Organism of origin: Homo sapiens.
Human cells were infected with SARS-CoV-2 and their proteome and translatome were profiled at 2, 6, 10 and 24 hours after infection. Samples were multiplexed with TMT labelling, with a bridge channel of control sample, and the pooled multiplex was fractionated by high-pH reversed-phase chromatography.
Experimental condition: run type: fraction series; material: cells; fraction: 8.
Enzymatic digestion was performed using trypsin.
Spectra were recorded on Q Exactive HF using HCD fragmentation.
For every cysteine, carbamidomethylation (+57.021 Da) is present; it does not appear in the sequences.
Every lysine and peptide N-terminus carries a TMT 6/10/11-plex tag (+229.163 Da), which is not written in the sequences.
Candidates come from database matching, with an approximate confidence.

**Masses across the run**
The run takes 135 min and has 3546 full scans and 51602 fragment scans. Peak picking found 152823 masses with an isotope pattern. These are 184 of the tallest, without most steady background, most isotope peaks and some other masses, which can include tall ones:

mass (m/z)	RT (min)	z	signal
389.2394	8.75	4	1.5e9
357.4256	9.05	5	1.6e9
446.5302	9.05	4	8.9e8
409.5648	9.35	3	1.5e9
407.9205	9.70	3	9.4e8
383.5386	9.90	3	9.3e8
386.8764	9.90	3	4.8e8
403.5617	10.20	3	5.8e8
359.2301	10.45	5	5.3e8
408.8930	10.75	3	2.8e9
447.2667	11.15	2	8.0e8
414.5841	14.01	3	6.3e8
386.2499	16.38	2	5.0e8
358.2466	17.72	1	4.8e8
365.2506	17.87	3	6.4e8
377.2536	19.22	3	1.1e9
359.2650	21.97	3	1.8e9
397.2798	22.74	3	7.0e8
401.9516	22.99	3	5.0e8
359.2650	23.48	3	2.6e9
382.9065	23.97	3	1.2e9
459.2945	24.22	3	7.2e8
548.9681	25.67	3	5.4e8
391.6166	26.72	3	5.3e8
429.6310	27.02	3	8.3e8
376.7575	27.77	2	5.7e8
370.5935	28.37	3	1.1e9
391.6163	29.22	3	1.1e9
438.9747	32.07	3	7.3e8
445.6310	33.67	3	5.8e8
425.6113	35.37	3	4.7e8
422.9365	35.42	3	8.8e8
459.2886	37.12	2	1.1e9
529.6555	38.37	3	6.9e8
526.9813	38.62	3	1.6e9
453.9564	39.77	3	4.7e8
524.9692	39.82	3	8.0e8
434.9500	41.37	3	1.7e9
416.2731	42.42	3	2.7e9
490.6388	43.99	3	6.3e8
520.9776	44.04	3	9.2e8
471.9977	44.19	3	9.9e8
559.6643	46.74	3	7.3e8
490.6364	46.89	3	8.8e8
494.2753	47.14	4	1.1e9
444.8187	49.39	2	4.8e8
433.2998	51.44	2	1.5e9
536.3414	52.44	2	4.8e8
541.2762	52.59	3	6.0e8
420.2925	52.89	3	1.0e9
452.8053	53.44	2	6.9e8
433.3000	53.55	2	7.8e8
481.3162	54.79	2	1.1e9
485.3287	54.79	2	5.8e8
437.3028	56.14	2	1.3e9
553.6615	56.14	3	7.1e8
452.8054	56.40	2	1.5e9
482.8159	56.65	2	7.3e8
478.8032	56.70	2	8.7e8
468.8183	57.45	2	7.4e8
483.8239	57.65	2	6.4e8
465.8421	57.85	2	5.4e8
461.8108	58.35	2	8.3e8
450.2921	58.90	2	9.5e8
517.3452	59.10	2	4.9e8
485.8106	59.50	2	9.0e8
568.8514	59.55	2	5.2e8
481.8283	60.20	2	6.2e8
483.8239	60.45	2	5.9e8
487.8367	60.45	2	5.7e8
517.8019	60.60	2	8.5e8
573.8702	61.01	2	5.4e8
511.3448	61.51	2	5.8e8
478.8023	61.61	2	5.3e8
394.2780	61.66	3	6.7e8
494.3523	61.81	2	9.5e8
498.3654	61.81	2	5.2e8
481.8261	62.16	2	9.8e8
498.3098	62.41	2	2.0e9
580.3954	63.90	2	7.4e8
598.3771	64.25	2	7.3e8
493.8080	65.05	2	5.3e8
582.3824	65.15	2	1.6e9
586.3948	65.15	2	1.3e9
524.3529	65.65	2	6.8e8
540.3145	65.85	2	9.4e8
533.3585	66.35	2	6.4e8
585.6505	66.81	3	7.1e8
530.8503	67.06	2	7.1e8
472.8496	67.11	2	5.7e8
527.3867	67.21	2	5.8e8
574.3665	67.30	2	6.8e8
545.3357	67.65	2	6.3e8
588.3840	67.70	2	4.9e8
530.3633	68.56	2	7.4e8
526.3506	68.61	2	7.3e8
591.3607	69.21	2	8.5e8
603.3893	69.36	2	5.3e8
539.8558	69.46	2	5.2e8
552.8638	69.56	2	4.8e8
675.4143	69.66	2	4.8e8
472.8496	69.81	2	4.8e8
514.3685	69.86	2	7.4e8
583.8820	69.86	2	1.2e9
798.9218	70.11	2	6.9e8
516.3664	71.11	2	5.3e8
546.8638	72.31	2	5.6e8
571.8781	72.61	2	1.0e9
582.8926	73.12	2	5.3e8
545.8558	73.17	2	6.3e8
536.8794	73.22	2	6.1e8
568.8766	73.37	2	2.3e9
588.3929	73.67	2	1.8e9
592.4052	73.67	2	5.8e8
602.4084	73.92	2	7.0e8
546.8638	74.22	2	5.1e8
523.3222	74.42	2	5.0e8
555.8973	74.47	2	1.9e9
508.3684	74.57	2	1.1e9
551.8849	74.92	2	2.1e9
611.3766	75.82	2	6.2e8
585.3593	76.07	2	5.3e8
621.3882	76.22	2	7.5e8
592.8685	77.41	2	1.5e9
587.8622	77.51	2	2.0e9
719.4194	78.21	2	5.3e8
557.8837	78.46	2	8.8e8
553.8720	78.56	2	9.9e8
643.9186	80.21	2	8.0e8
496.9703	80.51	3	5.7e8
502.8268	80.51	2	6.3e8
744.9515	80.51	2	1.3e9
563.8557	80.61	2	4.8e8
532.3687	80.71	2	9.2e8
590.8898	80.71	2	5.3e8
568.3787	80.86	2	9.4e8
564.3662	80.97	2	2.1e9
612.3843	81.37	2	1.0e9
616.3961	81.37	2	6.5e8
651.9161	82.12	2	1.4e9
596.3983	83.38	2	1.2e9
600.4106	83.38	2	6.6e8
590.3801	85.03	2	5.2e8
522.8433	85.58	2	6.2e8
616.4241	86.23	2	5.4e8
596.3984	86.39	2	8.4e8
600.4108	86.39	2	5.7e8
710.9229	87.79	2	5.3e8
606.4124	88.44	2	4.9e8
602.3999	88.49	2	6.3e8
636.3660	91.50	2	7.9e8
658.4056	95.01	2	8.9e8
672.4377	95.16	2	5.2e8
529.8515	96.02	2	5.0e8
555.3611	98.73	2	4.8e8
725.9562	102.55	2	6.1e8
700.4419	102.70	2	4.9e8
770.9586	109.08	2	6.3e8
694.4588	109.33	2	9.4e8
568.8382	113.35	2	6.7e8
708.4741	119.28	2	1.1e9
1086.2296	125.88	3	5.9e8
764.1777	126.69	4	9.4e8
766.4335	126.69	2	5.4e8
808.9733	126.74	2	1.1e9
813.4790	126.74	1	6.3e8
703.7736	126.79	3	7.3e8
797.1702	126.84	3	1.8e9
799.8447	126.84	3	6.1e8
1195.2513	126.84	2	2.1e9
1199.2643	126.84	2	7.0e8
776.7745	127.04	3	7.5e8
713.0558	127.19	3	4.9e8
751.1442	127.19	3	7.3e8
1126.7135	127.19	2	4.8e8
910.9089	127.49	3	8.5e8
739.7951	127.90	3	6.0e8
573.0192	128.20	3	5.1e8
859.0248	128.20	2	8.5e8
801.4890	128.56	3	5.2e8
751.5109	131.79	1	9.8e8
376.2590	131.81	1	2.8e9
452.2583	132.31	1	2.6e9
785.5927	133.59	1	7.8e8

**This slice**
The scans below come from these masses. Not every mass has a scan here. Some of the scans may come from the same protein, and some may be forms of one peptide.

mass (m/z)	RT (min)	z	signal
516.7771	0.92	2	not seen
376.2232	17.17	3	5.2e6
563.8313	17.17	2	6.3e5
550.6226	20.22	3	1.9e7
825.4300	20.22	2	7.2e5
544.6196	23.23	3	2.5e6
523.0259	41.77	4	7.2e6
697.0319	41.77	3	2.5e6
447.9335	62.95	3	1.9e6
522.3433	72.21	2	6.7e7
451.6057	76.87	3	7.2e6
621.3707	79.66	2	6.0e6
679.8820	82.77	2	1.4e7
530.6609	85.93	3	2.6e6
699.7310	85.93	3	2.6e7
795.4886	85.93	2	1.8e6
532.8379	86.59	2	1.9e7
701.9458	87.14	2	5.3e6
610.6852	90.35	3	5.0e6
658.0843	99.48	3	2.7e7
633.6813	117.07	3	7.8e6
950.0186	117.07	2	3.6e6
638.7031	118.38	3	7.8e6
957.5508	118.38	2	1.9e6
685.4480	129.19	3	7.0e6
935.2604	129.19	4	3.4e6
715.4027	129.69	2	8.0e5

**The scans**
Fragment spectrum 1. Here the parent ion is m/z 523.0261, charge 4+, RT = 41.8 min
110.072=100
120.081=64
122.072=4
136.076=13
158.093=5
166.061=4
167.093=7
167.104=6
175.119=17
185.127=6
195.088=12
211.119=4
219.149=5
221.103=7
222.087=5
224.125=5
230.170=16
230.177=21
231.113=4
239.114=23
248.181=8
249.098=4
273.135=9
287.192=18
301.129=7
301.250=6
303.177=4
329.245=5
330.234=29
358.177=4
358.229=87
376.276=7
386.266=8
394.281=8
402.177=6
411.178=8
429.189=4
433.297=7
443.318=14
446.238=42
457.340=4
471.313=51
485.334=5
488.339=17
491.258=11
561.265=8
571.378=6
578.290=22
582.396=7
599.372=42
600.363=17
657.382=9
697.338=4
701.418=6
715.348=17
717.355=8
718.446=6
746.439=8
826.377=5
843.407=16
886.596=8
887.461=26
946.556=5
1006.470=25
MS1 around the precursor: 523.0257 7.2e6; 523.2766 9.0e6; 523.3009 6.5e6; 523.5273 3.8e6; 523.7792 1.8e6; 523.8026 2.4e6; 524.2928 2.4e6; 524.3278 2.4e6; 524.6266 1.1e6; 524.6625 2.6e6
Annotation:
- 175.119: y1
- 303.177: y2
- 491.258: y4
- 578.290: y5
- 715.348: y6
- 358.177: y6(2+)
- 843.407: y7
- 1006.470: y8
- 287.192: b1
- 358.229: b2
- 471.313: b3
- 599.372: b4
- 746.439: b5
- 946.556: b7
- 158.093: y1-NH3
- 561.265: y5-NH3
- 697.338: y6-H2O
- 826.377: y7-NH3
- 330.234: a2
- 443.318: a3
- 571.378: a4
- 718.446: a5
- 185.127: int. AI
- 211.119: int. TH-CO
- 221.103: int. TH-H2O
- 239.114: int. TH
- 273.135: int. HY-CO
- 301.129: int. HY
- 402.177: int. THY
- 429.189: int. HYQ
- 110.072: imm H
- 120.081: imm F
- 136.076: imm Y
- 230.170: cleaved tag
Peptide candidates:
1) GAIQFVTHYQHSSTQR (very strong, 99%)

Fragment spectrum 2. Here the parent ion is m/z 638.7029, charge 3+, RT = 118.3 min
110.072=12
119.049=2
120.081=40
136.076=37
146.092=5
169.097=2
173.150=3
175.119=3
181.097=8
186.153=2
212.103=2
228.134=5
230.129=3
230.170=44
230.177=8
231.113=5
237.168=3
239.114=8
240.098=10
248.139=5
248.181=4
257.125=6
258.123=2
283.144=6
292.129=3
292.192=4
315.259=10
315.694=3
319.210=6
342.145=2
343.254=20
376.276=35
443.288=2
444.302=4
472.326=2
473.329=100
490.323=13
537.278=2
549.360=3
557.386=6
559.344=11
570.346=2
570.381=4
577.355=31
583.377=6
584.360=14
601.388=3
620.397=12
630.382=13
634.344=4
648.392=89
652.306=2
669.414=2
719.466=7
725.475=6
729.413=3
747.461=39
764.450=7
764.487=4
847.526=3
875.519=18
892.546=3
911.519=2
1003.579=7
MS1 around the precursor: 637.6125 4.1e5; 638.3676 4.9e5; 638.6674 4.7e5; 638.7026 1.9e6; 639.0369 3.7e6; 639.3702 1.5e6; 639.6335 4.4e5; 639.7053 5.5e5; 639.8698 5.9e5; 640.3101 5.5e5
Annotation:
- 376.276: y1
- 473.329: y2
- 237.168: y2(2+)
- 601.388: y3
- 764.450: y4
- 911.519: y5
- 343.254: b1
- 490.323: b2
- 577.355: b3
- 648.392: b4
- 747.461: b5
- 875.519: b6
- 1003.579: b7
- 583.377: y3-H2O
- 584.360: y3-NH3
- 559.344: b3-H2O
- 630.382: b4-H2O
- 315.259: a1
- 549.360: a3
- 620.397: a4
- 719.466: a5
- 847.526: a6
- 228.134: int. VQ
- 257.125: int. QQ
- 292.129: int. YQ
- 120.081: imm F
- 136.076: imm Y
- 230.170: cleaved tag
Peptide candidates:
1) IFSAVQQFYQPK (very strong, 99%)

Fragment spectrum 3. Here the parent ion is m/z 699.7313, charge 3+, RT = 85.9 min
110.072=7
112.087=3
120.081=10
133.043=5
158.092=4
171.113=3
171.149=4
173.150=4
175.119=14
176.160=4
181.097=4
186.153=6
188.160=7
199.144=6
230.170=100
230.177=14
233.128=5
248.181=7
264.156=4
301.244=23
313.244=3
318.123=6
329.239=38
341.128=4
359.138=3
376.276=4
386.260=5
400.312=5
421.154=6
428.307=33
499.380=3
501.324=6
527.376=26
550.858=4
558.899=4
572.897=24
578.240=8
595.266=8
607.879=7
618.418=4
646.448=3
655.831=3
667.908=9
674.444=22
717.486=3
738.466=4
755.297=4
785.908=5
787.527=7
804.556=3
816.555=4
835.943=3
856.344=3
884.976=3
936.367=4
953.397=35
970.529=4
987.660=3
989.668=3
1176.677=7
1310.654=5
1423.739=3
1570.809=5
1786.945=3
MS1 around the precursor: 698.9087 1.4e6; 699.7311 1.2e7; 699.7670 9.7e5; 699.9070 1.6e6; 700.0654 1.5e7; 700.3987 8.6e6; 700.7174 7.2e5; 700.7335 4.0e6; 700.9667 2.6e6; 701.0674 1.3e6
Annotation:
- 175.119: y1
- 595.266: y4
- 755.297: y5
- 856.344: y6
- 953.397: y7
- 1310.654: y8
- 655.831: y8(2+)
- 1423.739: y9
- 1570.809: y10
- 785.908: y10(2+)
- 884.976: y12(2+)
- 329.239: b1
- 428.307: b2
- 527.376: b3
- 674.444: b4
- 787.527: b5
- 572.897: b6(2+)
- 158.092: y1-NH3
- 318.123: y2-NH3
- 578.240: y4-NH3
- 936.367: y7-NH3
- 301.244: a1
- 400.312: a2
- 499.380: a3
- 646.448: a4
- 171.149: int. VV-CO
- 199.144: int. VV
- 341.128: int. PTC-H2O
- 359.138: int. PTC
- 421.154: int. CPY
- 618.418: int. FIK
- 717.486: int. VFIK
- 112.087: imm R-NH3
- 120.081: imm F
- 133.043: imm C(cam)
- 230.170: cleaved tag
Peptide candidates:
1) VVVFIKPTCPYCR (very strong, 99%)

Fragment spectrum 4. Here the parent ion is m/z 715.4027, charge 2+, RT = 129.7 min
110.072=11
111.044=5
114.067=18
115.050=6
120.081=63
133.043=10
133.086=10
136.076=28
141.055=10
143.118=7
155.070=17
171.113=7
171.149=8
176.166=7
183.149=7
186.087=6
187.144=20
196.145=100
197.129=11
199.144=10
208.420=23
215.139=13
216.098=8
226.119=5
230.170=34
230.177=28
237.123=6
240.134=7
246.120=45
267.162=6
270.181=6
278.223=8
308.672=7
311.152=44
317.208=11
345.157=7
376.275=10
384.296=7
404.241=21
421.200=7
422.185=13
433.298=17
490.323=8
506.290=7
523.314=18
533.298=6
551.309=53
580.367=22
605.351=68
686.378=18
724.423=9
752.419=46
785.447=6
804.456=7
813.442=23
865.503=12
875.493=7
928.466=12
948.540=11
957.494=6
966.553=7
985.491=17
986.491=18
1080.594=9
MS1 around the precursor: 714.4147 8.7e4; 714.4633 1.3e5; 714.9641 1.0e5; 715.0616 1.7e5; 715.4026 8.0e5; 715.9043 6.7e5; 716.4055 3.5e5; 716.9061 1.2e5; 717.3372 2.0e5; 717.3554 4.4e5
Annotation:
- 237.123: y2
- 490.323: b2
- 605.351: b3
- 752.419: b4
- 865.503: b5
- 966.553: b6
- 1080.594: b7
- 948.540: b6-H2O
- 724.423: a4
- 120.081: imm F
- 230.170: cleaved tag
Peptide candidates:
1) FLDFITNIFA (very strong, 99%)

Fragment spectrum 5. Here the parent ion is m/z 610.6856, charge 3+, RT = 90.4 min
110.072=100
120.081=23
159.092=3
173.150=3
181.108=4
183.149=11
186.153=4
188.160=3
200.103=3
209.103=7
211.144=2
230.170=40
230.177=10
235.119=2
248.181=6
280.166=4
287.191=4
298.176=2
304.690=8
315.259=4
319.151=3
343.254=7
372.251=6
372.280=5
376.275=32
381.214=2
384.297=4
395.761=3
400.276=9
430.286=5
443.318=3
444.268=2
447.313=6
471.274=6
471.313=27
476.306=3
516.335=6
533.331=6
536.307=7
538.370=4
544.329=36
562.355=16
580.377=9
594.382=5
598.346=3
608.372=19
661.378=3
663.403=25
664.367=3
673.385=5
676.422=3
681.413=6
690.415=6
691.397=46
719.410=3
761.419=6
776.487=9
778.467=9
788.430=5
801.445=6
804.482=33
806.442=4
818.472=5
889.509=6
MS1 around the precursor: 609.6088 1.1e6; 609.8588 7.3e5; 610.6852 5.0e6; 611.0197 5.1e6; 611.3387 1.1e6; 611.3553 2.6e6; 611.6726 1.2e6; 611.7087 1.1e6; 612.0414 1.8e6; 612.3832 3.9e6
Annotation:
- 376.275: y1
- 562.355: y2
- 690.415: y3
- 818.472: y4
- 889.509: y5
- 343.254: b1
- 430.286: b2
- 544.329: b3
- 691.397: b4
- 804.482: b5
- 471.274: b6(2+)
- 801.445: y4-NH3
- 673.385: b4-H2O
- 315.259: a1
- 516.335: a3
- 663.403: a4
- 776.487: a5
- 181.108: int. HA-CO
- 200.103: int. AQ
- 209.103: int. HA
- 110.072: imm H
- 120.081: imm F
- 159.092: imm W
- 230.170: cleaved tag
Peptide candidates:
1) LSNFLHAQQWK (very strong, 99%)

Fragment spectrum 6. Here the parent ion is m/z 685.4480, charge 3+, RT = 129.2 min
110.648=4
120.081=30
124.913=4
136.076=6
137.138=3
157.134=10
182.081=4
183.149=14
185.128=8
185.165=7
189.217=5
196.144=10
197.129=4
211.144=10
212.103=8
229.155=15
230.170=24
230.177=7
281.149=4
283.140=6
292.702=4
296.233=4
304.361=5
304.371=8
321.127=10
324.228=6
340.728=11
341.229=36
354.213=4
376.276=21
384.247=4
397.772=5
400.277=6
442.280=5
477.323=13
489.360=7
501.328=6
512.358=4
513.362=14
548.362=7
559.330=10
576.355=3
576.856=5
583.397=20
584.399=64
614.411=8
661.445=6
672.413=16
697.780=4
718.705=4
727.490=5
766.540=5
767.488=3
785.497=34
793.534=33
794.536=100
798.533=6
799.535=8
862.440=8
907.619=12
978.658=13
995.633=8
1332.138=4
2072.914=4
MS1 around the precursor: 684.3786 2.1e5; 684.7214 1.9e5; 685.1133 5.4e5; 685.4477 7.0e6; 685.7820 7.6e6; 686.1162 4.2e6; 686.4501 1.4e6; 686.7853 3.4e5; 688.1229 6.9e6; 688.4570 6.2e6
Annotation:
- 376.276: y1
- 477.323: y2
- 548.362: y3
- 661.445: y4
- 559.330: b3
- 672.413: b4
- 785.497: b5
- 995.633: b7
- 767.488: b5-H2O
- 230.170: cleaved tag
Peptide candidates:
1) SLELLPIILTALATK (strong, 95%)

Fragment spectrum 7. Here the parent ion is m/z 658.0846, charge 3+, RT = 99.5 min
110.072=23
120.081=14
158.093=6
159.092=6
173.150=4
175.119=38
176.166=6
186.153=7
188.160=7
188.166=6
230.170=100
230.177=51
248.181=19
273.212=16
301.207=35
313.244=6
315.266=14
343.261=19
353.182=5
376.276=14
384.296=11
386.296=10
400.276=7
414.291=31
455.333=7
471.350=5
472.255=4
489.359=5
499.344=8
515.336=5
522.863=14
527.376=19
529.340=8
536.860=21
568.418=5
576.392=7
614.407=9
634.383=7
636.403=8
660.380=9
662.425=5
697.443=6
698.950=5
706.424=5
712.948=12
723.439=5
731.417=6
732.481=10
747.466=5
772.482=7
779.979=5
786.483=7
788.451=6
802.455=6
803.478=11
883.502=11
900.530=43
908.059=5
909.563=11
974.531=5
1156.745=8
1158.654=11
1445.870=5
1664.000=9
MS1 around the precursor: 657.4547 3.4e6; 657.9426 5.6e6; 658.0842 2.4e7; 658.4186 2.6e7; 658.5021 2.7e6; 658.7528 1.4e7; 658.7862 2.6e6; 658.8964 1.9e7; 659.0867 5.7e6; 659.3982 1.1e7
Annotation:
- 175.119: y1
- 706.424: y6
- 803.478: y7
- 900.530: y8
- 1445.870: y11
- 723.439: y11(2+)
- 779.979: y12(2+)
- 301.207: b1
- 414.291: b2
- 527.376: b3
- 614.407: b4
- 536.860: b6(2+)
- 662.425: b9(2+)
- 712.948: b10(2+)
- 786.483: b11(2+)
- 158.093: y1-NH3
- 883.502: y8-NH3
- 697.443: b5-H2O
- 273.212: a1
- 386.296: a2
- 353.182: int. PPGT
- 120.081: imm F
- 230.170: cleaved tag
Peptide candidates:
1) AILSTKPPGTFLLR (very strong, 99%)

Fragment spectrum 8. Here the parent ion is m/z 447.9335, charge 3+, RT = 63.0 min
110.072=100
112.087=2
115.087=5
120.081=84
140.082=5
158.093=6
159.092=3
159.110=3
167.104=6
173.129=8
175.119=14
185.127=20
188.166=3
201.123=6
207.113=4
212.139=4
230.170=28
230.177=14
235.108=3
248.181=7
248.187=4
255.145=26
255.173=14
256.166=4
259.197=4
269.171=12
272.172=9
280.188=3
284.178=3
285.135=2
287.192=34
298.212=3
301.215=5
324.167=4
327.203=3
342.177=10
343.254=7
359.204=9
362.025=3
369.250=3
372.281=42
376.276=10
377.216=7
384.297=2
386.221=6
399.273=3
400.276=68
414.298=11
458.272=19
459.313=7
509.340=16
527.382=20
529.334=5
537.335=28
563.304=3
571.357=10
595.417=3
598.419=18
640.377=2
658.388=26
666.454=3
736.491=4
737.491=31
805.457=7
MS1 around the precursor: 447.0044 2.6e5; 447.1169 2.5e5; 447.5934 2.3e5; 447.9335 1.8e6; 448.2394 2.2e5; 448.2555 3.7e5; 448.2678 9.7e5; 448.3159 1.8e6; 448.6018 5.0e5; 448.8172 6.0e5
Annotation:
- 175.119: y1
- 272.172: y2
- 359.204: y3
- 458.272: y4
- 571.357: y5
- 658.388: y6
- 805.457: y7
- 287.192: b1
- 400.276: b2
- 537.335: b3
- 269.171: b3(2+)
- 386.221: b5(2+)
- 158.093: y1-NH3
- 255.145: y2-NH3
- 342.177: y3-NH3
- 640.377: y6-H2O
- 377.216: b5-H2O(2+)
- 259.197: a1
- 372.281: a2
- 509.340: a3
- 173.129: int. SI-CO
- 201.123: int. SI
- 207.113: int. FS-CO
- 235.108: int. FS
- 285.135: int. HF
- 110.072: imm H
- 112.087: imm R-NH3
- 120.081: imm F
- 230.170: cleaved tag
Peptide candidates:
1) GIHFSIVSPR (very strong, 99%)

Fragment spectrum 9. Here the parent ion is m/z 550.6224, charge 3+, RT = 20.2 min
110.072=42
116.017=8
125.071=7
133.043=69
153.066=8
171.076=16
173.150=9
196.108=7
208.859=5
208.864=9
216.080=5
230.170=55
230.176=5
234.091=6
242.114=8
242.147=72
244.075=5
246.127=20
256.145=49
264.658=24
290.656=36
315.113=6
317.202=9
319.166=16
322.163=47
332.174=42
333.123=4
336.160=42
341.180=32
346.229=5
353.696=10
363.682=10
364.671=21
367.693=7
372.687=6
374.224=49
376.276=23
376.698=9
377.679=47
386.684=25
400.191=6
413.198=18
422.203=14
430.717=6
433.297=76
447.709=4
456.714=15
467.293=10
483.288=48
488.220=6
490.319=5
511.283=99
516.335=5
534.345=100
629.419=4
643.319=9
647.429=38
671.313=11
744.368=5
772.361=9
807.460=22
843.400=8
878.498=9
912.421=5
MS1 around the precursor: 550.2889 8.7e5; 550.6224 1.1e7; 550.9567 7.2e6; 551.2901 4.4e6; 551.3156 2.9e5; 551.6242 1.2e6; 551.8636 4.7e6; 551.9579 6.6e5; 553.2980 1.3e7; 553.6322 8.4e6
Annotation:
- 376.276: y1
- 433.297: y2
- 534.345: y3
- 647.429: y4
- 807.460: y5
- 878.498: y6
- 317.202: b1
- 374.224: b2
- 511.283: b3
- 256.145: b3(2+)
- 671.313: b4
- 336.160: b4(2+)
- 772.361: b5
- 386.684: b5(2+)
- 843.400: b6
- 422.203: b6(2+)
- 516.335: y3-H2O
- 629.419: y4-H2O
- 377.679: b5-H2O(2+)
- 413.198: b6-H2O(2+)
- 346.229: a2
- 483.288: a3
- 643.319: a4
- 744.368: a5
- 315.113: int. CTA-H2O
- 333.123: int. CTA
- 110.072: imm H
- 133.043: imm C(cam)
- 230.170: cleaved tag
Peptide candidates:
1) SGHCTACLTGK (very strong, 99%)

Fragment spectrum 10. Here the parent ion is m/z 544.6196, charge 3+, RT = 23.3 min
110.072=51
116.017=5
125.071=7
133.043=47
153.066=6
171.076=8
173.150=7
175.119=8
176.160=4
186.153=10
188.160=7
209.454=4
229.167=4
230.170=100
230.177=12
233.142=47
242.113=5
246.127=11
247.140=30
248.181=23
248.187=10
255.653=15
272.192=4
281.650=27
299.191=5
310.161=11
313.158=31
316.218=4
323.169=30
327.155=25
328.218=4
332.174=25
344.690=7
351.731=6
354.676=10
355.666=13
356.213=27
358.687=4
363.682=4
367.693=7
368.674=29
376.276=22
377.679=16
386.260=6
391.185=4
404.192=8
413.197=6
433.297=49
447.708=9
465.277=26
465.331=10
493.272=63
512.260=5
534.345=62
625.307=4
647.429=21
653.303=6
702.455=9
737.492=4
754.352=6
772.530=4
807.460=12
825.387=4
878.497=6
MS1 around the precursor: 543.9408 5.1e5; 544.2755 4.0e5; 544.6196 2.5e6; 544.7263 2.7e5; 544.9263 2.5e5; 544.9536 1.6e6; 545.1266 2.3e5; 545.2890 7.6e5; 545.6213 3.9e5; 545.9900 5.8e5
Compared with scan 9, the neutral mass is about 18.01 Da lighter. Recurring here: that scan's y1, y2, y3, y4, y5 and y6. Moved by the same mass, divided by the ion's charge: scan 9's b1 to 299.191, b2 to 356.213, b3 to 493.272, b3(2+) to 247.140, b4 to 653.303.
Annotation:
- 376.276: y1
- 433.297: y2
- 534.345: y3
- 647.429: y4
- 807.460: y5
- 878.497: y6
- 299.191: b1
- 356.213: b2
- 493.272: b3
- 247.140: b3(2+)
- 653.303: b4
- 327.155: b4(2+)
- 754.352: b5
- 377.679: b5(2+)
- 825.387: b6
- 413.197: b6(2+)
- 368.674: b5-H2O(2+)
- 404.192: b6-H2O(2+)
- 328.218: a2
- 465.277: a3
- 625.307: a4
- 110.072: imm H
- 133.043: imm C(cam)
- 230.170: cleaved tag
Peptide candidates:
1) S[-18.0106]GHCTACLTGK (strong, 90%)

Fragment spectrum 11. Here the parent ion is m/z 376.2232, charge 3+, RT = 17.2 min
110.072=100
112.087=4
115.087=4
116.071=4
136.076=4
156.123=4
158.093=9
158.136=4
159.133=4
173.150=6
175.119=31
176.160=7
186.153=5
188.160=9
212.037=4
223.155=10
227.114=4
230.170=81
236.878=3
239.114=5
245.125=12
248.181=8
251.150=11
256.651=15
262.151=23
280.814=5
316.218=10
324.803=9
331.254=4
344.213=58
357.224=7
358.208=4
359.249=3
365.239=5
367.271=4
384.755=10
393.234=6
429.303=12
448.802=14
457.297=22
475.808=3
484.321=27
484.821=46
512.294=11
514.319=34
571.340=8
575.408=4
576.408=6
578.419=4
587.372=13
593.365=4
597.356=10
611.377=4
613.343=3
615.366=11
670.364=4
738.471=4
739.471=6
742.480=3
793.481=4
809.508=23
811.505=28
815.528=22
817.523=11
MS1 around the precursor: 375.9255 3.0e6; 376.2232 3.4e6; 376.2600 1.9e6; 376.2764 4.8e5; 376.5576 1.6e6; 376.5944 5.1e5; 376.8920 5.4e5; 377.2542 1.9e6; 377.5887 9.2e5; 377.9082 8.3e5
Annotation:
- 175.119: y1
- 262.151: y2
- 512.294: y4
- 256.651: y4(2+)
- 613.343: y5
- 670.364: y6
- 344.213: b1
- 457.297: b2
- 514.319: b3
- 615.366: b4
- 158.093: y1-NH3
- 245.125: y2-NH3
- 357.224: y3-H2O
- 358.208: y3-NH3
- 597.356: b4-H2O
- 316.218: a1
- 429.303: a2
- 587.372: a4
- 223.155: int. HL-CO
- 239.114: int. TH
- 251.150: int. HL
- 110.072: imm H
- 112.087: imm R-NH3
- 230.170: cleaved tag
Peptide candidates:
1) NLGTHLSR (very strong, 99%)

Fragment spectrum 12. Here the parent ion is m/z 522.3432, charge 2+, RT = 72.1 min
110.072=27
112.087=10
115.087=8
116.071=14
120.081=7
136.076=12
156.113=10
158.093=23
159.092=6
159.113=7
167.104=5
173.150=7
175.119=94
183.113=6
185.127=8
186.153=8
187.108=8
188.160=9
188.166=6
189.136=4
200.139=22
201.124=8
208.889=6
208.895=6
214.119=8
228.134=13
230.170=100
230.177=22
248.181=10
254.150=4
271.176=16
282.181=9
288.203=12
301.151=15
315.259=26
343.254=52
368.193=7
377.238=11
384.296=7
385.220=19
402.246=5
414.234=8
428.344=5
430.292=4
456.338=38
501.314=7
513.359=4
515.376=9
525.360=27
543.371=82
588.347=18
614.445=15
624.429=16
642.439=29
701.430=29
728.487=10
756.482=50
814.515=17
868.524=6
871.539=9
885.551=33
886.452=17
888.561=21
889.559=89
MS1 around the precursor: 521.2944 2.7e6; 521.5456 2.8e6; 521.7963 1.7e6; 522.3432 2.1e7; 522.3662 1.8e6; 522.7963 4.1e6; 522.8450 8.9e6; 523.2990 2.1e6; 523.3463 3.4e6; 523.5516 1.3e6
Annotation:
- 175.119: y1
- 288.203: y2
- 402.246: y3
- 501.314: y4
- 588.347: y5
- 701.430: y6
- 343.254: b1
- 456.338: b2
- 543.371: b3
- 642.439: b4
- 756.482: b5
- 158.093: y1-NH3
- 271.176: y2-NH3
- 385.220: y3-NH3
- 525.360: b3-H2O
- 624.429: b4-H2O
- 315.259: a1
- 428.344: a2
- 515.376: a3
- 614.445: a4
- 728.487: a5
- 159.113: int. SV-CO
- 183.113: int. LS-H2O
- 187.108: int. SV
- 200.139: int. NI-CO
- 201.124: int. LS
- 214.119: int. VN
- 228.134: int. NI
- 301.151: int. SVN
- 414.234: int. LSVN
- 112.087: imm R-NH3
- 230.170: cleaved tag
Peptide candidates:
1) LLSVNIR (very strong, 99%)

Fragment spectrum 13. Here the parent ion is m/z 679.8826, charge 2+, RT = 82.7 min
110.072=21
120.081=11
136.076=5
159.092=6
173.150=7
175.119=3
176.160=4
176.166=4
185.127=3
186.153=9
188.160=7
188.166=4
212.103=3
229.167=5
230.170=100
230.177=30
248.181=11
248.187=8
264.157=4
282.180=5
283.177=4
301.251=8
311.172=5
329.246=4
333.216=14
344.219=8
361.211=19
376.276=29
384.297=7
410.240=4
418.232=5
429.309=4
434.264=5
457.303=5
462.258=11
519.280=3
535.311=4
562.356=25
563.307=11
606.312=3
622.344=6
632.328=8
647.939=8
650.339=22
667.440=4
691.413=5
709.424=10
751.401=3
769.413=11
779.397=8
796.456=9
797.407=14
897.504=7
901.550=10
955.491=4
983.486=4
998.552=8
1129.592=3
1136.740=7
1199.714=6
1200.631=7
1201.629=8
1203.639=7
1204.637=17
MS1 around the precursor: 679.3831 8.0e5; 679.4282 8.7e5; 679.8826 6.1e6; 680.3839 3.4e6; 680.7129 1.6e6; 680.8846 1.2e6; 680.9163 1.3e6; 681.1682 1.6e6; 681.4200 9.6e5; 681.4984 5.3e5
Annotation:
- 376.276: y1
- 562.356: y2
- 709.424: y3
- 796.456: y4
- 897.504: y5
- 998.552: y6
- 361.211: b1
- 462.258: b2
- 563.307: b3
- 650.339: b4
- 797.407: b5
- 983.486: b6
- 691.413: y3-H2O
- 632.328: b4-H2O
- 779.397: b5-H2O
- 333.216: a1
- 434.264: a2
- 535.311: a3
- 622.344: a4
- 769.413: a5
- 955.491: a6
- 120.081: imm F
- 159.092: imm W
- 230.170: cleaved tag
Peptide candidates:
1) MTTSFWK (very strong, 99%)

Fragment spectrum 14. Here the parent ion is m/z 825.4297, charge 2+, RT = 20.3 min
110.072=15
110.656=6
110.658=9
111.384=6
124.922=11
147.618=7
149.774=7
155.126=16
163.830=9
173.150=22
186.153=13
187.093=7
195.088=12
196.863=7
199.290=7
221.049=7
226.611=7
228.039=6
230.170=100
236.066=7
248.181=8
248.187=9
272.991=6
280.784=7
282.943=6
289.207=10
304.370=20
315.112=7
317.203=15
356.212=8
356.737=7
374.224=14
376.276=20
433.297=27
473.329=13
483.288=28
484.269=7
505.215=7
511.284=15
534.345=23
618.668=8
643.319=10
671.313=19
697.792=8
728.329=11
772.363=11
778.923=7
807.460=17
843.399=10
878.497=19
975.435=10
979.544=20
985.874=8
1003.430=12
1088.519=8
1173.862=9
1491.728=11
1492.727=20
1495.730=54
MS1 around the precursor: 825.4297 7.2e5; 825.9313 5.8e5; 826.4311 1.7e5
Same neutral mass as scan 9, at another charge and at about the same time. Recurring here: that scan's b4, b5, b6, y1, y2, y3, y5 and y6.
Annotation:
- 376.276: y1
- 433.297: y2
- 534.345: y3
- 807.460: y5
- 878.497: y6
- 979.544: y7
- 317.203: b1
- 374.224: b2
- 511.284: b3
- 671.313: b4
- 772.363: b5
- 843.399: b6
- 1003.430: b7
- 356.212: b2-H2O
- 289.207: a1
- 483.288: a3
- 643.319: a4
- 975.435: a7
- 110.072: imm H
- 230.170: cleaved tag
Peptide candidates:
1) SGHCTACLTGK (very strong, 99%)

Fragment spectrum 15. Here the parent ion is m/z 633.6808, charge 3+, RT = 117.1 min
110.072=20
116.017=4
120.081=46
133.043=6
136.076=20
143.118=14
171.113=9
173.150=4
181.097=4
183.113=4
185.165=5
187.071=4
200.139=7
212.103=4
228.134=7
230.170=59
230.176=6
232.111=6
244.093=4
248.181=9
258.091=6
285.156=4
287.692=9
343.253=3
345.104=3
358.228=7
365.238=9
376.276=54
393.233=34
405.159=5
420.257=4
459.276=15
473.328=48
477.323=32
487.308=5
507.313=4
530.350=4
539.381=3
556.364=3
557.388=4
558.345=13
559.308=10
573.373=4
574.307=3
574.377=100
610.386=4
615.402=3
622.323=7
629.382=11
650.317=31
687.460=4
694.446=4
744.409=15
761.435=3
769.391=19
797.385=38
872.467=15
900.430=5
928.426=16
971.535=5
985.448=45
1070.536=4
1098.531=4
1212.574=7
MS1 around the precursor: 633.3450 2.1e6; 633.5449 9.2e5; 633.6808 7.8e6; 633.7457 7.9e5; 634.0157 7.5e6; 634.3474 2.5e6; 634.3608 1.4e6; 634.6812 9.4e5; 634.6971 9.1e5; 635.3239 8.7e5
Annotation:
- 376.276: y1
- 477.323: y2
- 574.377: y3
- 287.692: y3(2+)
- 687.460: y4
- 393.233: b1
- 650.317: b3
- 797.385: b4
- 928.426: b5
- 985.448: b6
- 1098.531: b7
- 1212.574: b8
- 556.364: y3-H2O
- 365.238: a1
- 622.323: a3
- 769.391: a4
- 900.430: a5
- 1070.536: a7
- 143.118: int. GI-CO
- 171.113: int. GI
- 200.139: int. IN-CO
- 228.134: int. IN
- 258.091: int. PC
- 285.156: int. GIN
- 405.159: int. PCF
- 120.081: imm F
- 133.043: imm C(cam)
- 136.076: imm Y
- 230.170: cleaved tag
Peptide candidates:
1) YPCFMGINIPTK (very strong, 99%)

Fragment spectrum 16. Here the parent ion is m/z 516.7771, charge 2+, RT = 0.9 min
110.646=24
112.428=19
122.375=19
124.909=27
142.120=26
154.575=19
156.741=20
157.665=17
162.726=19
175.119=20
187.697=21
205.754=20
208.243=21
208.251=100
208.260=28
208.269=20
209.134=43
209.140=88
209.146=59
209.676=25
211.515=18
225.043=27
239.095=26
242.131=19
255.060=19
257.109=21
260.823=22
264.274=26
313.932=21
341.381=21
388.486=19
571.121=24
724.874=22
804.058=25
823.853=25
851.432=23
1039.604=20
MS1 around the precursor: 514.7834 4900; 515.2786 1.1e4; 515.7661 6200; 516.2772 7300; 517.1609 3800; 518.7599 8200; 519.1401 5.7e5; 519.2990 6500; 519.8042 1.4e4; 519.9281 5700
Annotation: nothing assigned
Peptide candidates: unknown

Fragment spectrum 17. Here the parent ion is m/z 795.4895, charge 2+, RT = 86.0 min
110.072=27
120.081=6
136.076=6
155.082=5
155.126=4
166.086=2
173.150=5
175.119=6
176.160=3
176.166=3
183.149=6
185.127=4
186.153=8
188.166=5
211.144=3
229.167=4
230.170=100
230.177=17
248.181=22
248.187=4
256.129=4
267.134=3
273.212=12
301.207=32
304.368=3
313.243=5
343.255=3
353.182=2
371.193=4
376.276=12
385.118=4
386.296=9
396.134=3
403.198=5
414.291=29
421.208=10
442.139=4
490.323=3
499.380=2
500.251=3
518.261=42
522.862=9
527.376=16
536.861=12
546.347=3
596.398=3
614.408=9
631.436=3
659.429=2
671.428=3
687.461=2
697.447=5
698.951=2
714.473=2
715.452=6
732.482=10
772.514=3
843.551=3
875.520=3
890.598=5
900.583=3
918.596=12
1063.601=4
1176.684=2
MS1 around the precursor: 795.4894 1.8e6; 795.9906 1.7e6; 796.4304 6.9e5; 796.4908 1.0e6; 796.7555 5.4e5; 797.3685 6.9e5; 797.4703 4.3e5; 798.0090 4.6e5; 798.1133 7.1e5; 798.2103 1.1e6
Relative to scan 7, the neutral mass is about 382.27 Da lighter. The peaks in common include that scan's b1, b2, b3, b4 and b6(2+). Moved by the same mass: that scan's y7 to 421.208 (y4 here), y8 to 518.261 (y5 here), y11 to 1063.601 (y8 here).
Annotation:
- 166.086: y1
- 267.134: y2
- 421.208: y4
- 518.261: y5
- 875.520: y6
- 1063.601: y8
- 1176.684: y9
- 301.207: b1
- 414.291: b2
- 527.376: b3
- 614.408: b4
- 715.452: b5
- 536.861: b6(2+)
- 403.198: y4-H2O
- 500.251: y5-H2O
- 596.398: b4-H2O
- 697.447: b5-H2O
- 273.212: a1
- 386.296: a2
- 499.380: a3
- 687.461: a5
- 256.129: int. PGT
- 353.182: int. PPGT
- 546.347: int. STK
- 659.429: int. LSTK
- 120.081: imm F
- 230.170: cleaved tag
Peptide candidates:
1) AILSTKPPGTF (very strong, 99%)

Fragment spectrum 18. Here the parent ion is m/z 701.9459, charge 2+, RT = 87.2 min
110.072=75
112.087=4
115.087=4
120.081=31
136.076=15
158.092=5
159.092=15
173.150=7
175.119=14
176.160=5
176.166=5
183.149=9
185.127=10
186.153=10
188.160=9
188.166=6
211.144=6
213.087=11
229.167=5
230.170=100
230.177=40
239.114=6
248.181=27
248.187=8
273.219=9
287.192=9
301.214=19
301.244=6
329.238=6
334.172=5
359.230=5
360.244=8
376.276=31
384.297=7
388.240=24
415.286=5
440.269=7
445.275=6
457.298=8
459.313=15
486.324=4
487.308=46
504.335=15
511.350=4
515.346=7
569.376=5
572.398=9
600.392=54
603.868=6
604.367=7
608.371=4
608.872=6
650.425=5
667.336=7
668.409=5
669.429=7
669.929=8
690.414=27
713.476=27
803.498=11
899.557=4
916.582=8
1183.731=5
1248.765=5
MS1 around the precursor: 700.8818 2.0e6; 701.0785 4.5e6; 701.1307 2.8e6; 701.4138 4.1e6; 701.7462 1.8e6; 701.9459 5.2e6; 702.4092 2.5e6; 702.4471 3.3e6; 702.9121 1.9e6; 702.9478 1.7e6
Annotation:
- 376.276: y1
- 504.335: y2
- 690.414: y3
- 803.498: y4
- 916.582: y5
- 287.192: b1
- 388.240: b2
- 487.308: b3
- 600.392: b4
- 713.476: b5
- 899.557: b6
- 486.324: y2-H2O
- 360.244: a2
- 459.313: a3
- 572.398: a4
- 159.092: imm W
- 230.170: cleaved tag
Peptide candidates:
1) GTVLIWQK (very strong, 99%)

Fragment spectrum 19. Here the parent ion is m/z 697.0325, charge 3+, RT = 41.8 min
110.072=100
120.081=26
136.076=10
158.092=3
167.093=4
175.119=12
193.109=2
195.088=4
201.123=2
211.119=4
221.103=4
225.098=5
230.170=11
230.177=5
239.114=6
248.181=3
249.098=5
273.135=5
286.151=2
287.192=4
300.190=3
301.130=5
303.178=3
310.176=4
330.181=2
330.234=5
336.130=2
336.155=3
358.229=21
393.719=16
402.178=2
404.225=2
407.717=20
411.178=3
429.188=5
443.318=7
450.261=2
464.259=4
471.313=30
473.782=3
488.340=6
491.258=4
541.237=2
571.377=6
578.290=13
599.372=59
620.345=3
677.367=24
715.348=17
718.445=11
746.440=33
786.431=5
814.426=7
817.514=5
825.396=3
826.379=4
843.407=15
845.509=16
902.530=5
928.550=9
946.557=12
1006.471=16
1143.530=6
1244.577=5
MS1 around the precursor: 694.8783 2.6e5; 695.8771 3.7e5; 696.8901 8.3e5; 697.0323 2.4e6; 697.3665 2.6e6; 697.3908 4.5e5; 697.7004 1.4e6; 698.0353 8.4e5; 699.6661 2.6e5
Same neutral mass as scan 1, at another charge and at about the same time. The peaks in common include that scan's b7, y1, y2, y4, y5, y6, y7 and y8.
Annotation:
- 175.119: y1
- 303.178: y2
- 404.225: y3
- 491.258: y4
- 578.290: y5
- 715.348: y6
- 843.407: y7
- 1006.471: y8
- 1143.530: y9
- 1244.577: y10
- 287.192: b1
- 358.229: b2
- 471.313: b3
- 599.372: b4
- 746.440: b5
- 845.509: b6
- 946.557: b7
- 158.092: y1-NH3
- 286.151: y2-NH3
- 825.396: y7-H2O
- 826.379: y7-NH3
- 928.550: b7-H2O
- 330.234: a2
- 443.318: a3
- 571.377: a4
- 718.445: a5
- 817.514: a6
- 201.123: int. VT
- 211.119: int. TH-CO
- 221.103: int. TH-H2O
- 225.098: int. HS
- 239.114: int. TH
- 273.135: int. HY-CO
- 301.130: int. HY
- 402.178: int. THY
- 429.188: int. HYQ
- 110.072: imm H
- 120.081: imm F
- 136.076: imm Y
- 230.170: cleaved tag
Peptide candidates:
1) GAIQFVTHYQHSSTQR (very strong, 99%)

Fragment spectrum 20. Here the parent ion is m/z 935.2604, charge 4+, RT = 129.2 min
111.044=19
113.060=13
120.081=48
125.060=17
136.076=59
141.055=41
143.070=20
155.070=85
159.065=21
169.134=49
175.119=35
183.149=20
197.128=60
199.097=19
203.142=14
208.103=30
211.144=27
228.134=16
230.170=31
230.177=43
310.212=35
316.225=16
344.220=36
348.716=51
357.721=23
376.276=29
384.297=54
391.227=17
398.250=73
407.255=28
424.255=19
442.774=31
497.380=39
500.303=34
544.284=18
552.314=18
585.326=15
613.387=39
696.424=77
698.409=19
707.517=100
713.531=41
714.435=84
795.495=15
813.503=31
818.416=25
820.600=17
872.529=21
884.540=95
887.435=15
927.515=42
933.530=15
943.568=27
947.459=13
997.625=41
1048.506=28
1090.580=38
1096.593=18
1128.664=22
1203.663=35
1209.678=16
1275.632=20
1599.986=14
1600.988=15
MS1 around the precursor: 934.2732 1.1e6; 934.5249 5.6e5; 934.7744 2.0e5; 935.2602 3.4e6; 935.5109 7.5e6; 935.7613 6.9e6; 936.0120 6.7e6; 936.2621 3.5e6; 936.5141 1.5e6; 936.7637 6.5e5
Annotation:
- 175.119: y1
- 818.416: y7
- 947.459: y8
- 1048.506: y9
- 1275.632: y12
- 500.303: b4
- 613.387: b5
- 714.435: b6
- 813.503: b7
- 884.540: b8
- 997.625: b9
- 1128.664: b10
- 696.424: b6-H2O
- 795.495: b7-H2O
- 228.134: int. VAG
- 310.212: int. PVL
- 424.255: int. PVLN
- 552.314: int. PVLNQ
- 230.170: cleaved tag
Peptide candidates:
1) AAAGLTVALMPVLNQVAGLLGSGEGGLTESWAEAVR (strong, 90%)

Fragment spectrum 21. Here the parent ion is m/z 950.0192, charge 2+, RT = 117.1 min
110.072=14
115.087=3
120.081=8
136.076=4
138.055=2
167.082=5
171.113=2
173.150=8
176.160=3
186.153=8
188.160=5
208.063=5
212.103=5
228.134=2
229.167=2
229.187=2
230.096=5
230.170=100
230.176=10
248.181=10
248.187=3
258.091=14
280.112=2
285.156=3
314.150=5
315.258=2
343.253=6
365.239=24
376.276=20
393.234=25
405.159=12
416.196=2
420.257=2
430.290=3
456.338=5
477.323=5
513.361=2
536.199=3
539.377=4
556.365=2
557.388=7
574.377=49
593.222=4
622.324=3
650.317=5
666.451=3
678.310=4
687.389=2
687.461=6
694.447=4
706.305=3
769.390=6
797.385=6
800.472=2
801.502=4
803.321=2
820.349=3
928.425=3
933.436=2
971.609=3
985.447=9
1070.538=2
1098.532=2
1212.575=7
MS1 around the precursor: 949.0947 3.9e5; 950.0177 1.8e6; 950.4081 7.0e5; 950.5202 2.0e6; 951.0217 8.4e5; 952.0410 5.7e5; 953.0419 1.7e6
Same neutral mass as scan 15, in a different charge state and at about the same time. Shared peaks include that scan's b5, b6, b7, b8, y1, y2, y3 and y4.
Annotation:
- 376.276: y1
- 477.323: y2
- 574.377: y3
- 687.461: y4
- 801.502: y5
- 971.609: y7
- 393.234: b1
- 650.317: b3
- 797.385: b4
- 928.425: b5
- 985.447: b6
- 1098.532: b7
- 1212.575: b8
- 556.365: y3-H2O
- 365.239: a1
- 622.324: a3
- 769.390: a4
- 1070.538: a7
- 285.156: int. GIN
- 405.159: int. PCF
- 416.196: int. MGIN
- 536.199: int. PCFM
- 593.222: int. PCFMG
- 706.305: int. PCFMGI
- 120.081: imm F
- 136.076: imm Y
- 230.170: cleaved tag
Peptide candidates:
1) YPCFMGINIPTK (very strong, 99%)

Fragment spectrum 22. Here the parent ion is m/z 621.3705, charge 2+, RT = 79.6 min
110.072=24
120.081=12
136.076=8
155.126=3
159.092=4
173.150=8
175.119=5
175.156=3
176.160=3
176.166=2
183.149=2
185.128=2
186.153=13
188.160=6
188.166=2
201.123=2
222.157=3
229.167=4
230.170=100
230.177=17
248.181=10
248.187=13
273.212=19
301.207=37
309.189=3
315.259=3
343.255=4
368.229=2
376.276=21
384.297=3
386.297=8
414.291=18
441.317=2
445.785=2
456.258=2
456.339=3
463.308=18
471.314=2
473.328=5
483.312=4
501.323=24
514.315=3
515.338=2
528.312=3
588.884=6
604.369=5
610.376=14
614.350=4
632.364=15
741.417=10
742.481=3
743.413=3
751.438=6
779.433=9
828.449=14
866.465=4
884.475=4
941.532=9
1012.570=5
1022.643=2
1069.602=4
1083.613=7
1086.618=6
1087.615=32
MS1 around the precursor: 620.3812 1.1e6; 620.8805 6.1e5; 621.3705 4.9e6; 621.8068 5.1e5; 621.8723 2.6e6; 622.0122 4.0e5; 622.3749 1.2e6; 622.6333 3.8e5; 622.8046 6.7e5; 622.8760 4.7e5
Annotation:
- 376.276: y1
- 463.308: y2
- 610.376: y3
- 741.417: y4
- 828.449: y5
- 941.532: y6
- 301.207: b1
- 414.291: b2
- 501.323: b3
- 632.364: b4
- 779.433: b5
- 866.465: b6
- 483.312: b3-H2O
- 614.350: b4-H2O
- 273.212: a1
- 386.297: a2
- 473.328: a3
- 604.369: a4
- 751.438: a5
- 201.123: int. LS
- 120.081: imm F
- 230.170: cleaved tag
Peptide candidates:
1) ALSMFSK (very strong, 99%)

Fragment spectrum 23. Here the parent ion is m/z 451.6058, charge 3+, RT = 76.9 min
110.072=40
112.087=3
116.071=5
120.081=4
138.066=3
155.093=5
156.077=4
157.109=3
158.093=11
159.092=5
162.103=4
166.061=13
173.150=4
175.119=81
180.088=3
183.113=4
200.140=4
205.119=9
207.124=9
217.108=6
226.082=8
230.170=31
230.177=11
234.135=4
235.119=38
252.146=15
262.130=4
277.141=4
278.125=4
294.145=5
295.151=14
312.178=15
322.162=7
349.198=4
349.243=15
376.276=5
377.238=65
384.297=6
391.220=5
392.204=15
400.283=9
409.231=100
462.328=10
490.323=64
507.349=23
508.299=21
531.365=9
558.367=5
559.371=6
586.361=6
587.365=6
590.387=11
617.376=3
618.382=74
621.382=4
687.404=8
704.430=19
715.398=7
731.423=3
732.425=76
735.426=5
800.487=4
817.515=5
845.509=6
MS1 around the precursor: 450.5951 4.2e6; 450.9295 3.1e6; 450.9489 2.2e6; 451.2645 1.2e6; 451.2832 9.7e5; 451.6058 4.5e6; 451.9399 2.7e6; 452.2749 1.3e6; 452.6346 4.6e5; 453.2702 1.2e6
Annotation:
- 175.119: y1
- 312.178: y2
- 409.231: y3
- 205.119: y3(2+)
- 508.299: y4
- 621.382: y5
- 735.426: y6
- 377.238: b1
- 490.323: b2
- 618.382: b3
- 732.425: b4
- 845.509: b5
- 157.109: y1-H2O
- 158.093: y1-NH3
- 295.151: y2-NH3
- 391.220: y3-H2O
- 392.204: y3-NH3
- 715.398: b4-NH3
- 349.243: a1
- 462.328: a2
- 590.387: a3
- 704.430: a4
- 817.515: a5
- 207.124: int. PH-CO
- 235.119: int. PH
- 110.072: imm H
- 112.087: imm R-NH3
- 120.081: imm F
- 230.170: cleaved tag
Peptide candidates:
1) FLQNLVPHR (very strong, 99%)

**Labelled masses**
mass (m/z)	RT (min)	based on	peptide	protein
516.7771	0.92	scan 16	unlabelled	-
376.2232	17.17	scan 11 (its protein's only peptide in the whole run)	NLGTHLSR	AGAP1 (or a close relative) (rests on one peptide)
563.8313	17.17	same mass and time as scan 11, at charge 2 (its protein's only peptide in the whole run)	NLGTHLSR	AGAP1 (or a close relative) (rests on one peptide)
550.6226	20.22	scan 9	SGHCTACLTGK	PPAT
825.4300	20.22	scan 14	SGHCTACLTGK	PPAT
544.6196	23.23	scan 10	S[-18.0106]GHCTACLTGK	PPAT
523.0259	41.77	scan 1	GAIQFVTHYQHSSTQR	SEC23B
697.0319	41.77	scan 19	GAIQFVTHYQHSSTQR	SEC23B
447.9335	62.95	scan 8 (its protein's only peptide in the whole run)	GIHFSIVSPR	MED25 (rests on one peptide)
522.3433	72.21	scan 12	LLSVNIR	EPRS1
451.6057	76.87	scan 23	FLQNLVPHR	FANCI
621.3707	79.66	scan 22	ALSMFSK	FANCI
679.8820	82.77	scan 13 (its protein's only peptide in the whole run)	MTTSFWK	MRPL35 (rests on one peptide)
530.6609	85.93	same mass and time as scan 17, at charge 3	AILSTKPPGTF	STAT3
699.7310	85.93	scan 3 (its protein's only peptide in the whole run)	VVVFIKPTCPYCR	GLRX (rests on one peptide)
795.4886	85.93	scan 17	AILSTKPPGTF	STAT3
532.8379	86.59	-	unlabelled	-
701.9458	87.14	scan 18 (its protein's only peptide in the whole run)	GTVLIWQK	THG1L (rests on one peptide)
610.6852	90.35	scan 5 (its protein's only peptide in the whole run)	LSNFLHAQQWK	EEF2K (rests on one peptide)
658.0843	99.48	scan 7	AILSTKPPGTFLLR	STAT3
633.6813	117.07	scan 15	YPCFMGINIPTK	PPAT
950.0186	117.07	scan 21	YPCFMGINIPTK	PPAT
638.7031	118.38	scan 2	IFSAVQQFYQPK	FANCI
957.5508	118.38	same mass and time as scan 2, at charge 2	IFSAVQQFYQPK	FANCI
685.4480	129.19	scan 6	SLELLPIILTALATK	FANCI
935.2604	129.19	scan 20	AAAGLTVALMPVLNQVAGLLGSGEGGLTESWAEAVR	EXOSC6
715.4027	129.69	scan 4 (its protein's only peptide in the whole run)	FLDFITNIFA	PIP4K2C (rests on one peptide)

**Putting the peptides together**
- Scans 2, 6, 22 and 23: 4 peptides of Fanconi anemia group I protein (FANCI, Q9NVI1). These scans cover residues 126-140, 198-204, 349-357 and 915-926 of its 1328 residues.
- Scans 7 and 17: 2 peptides of Signal transducer and activator of transcription 3 (STAT3, P40763). These scans cover residues 596-609 of its 770 residues.
- Scans 9, 10, 14, 15 and 21: 2 peptides of Amidophosphoribosyltransferase (PPAT, Q06203). These scans cover residues 424-435 and 500-510 of its 517 residues.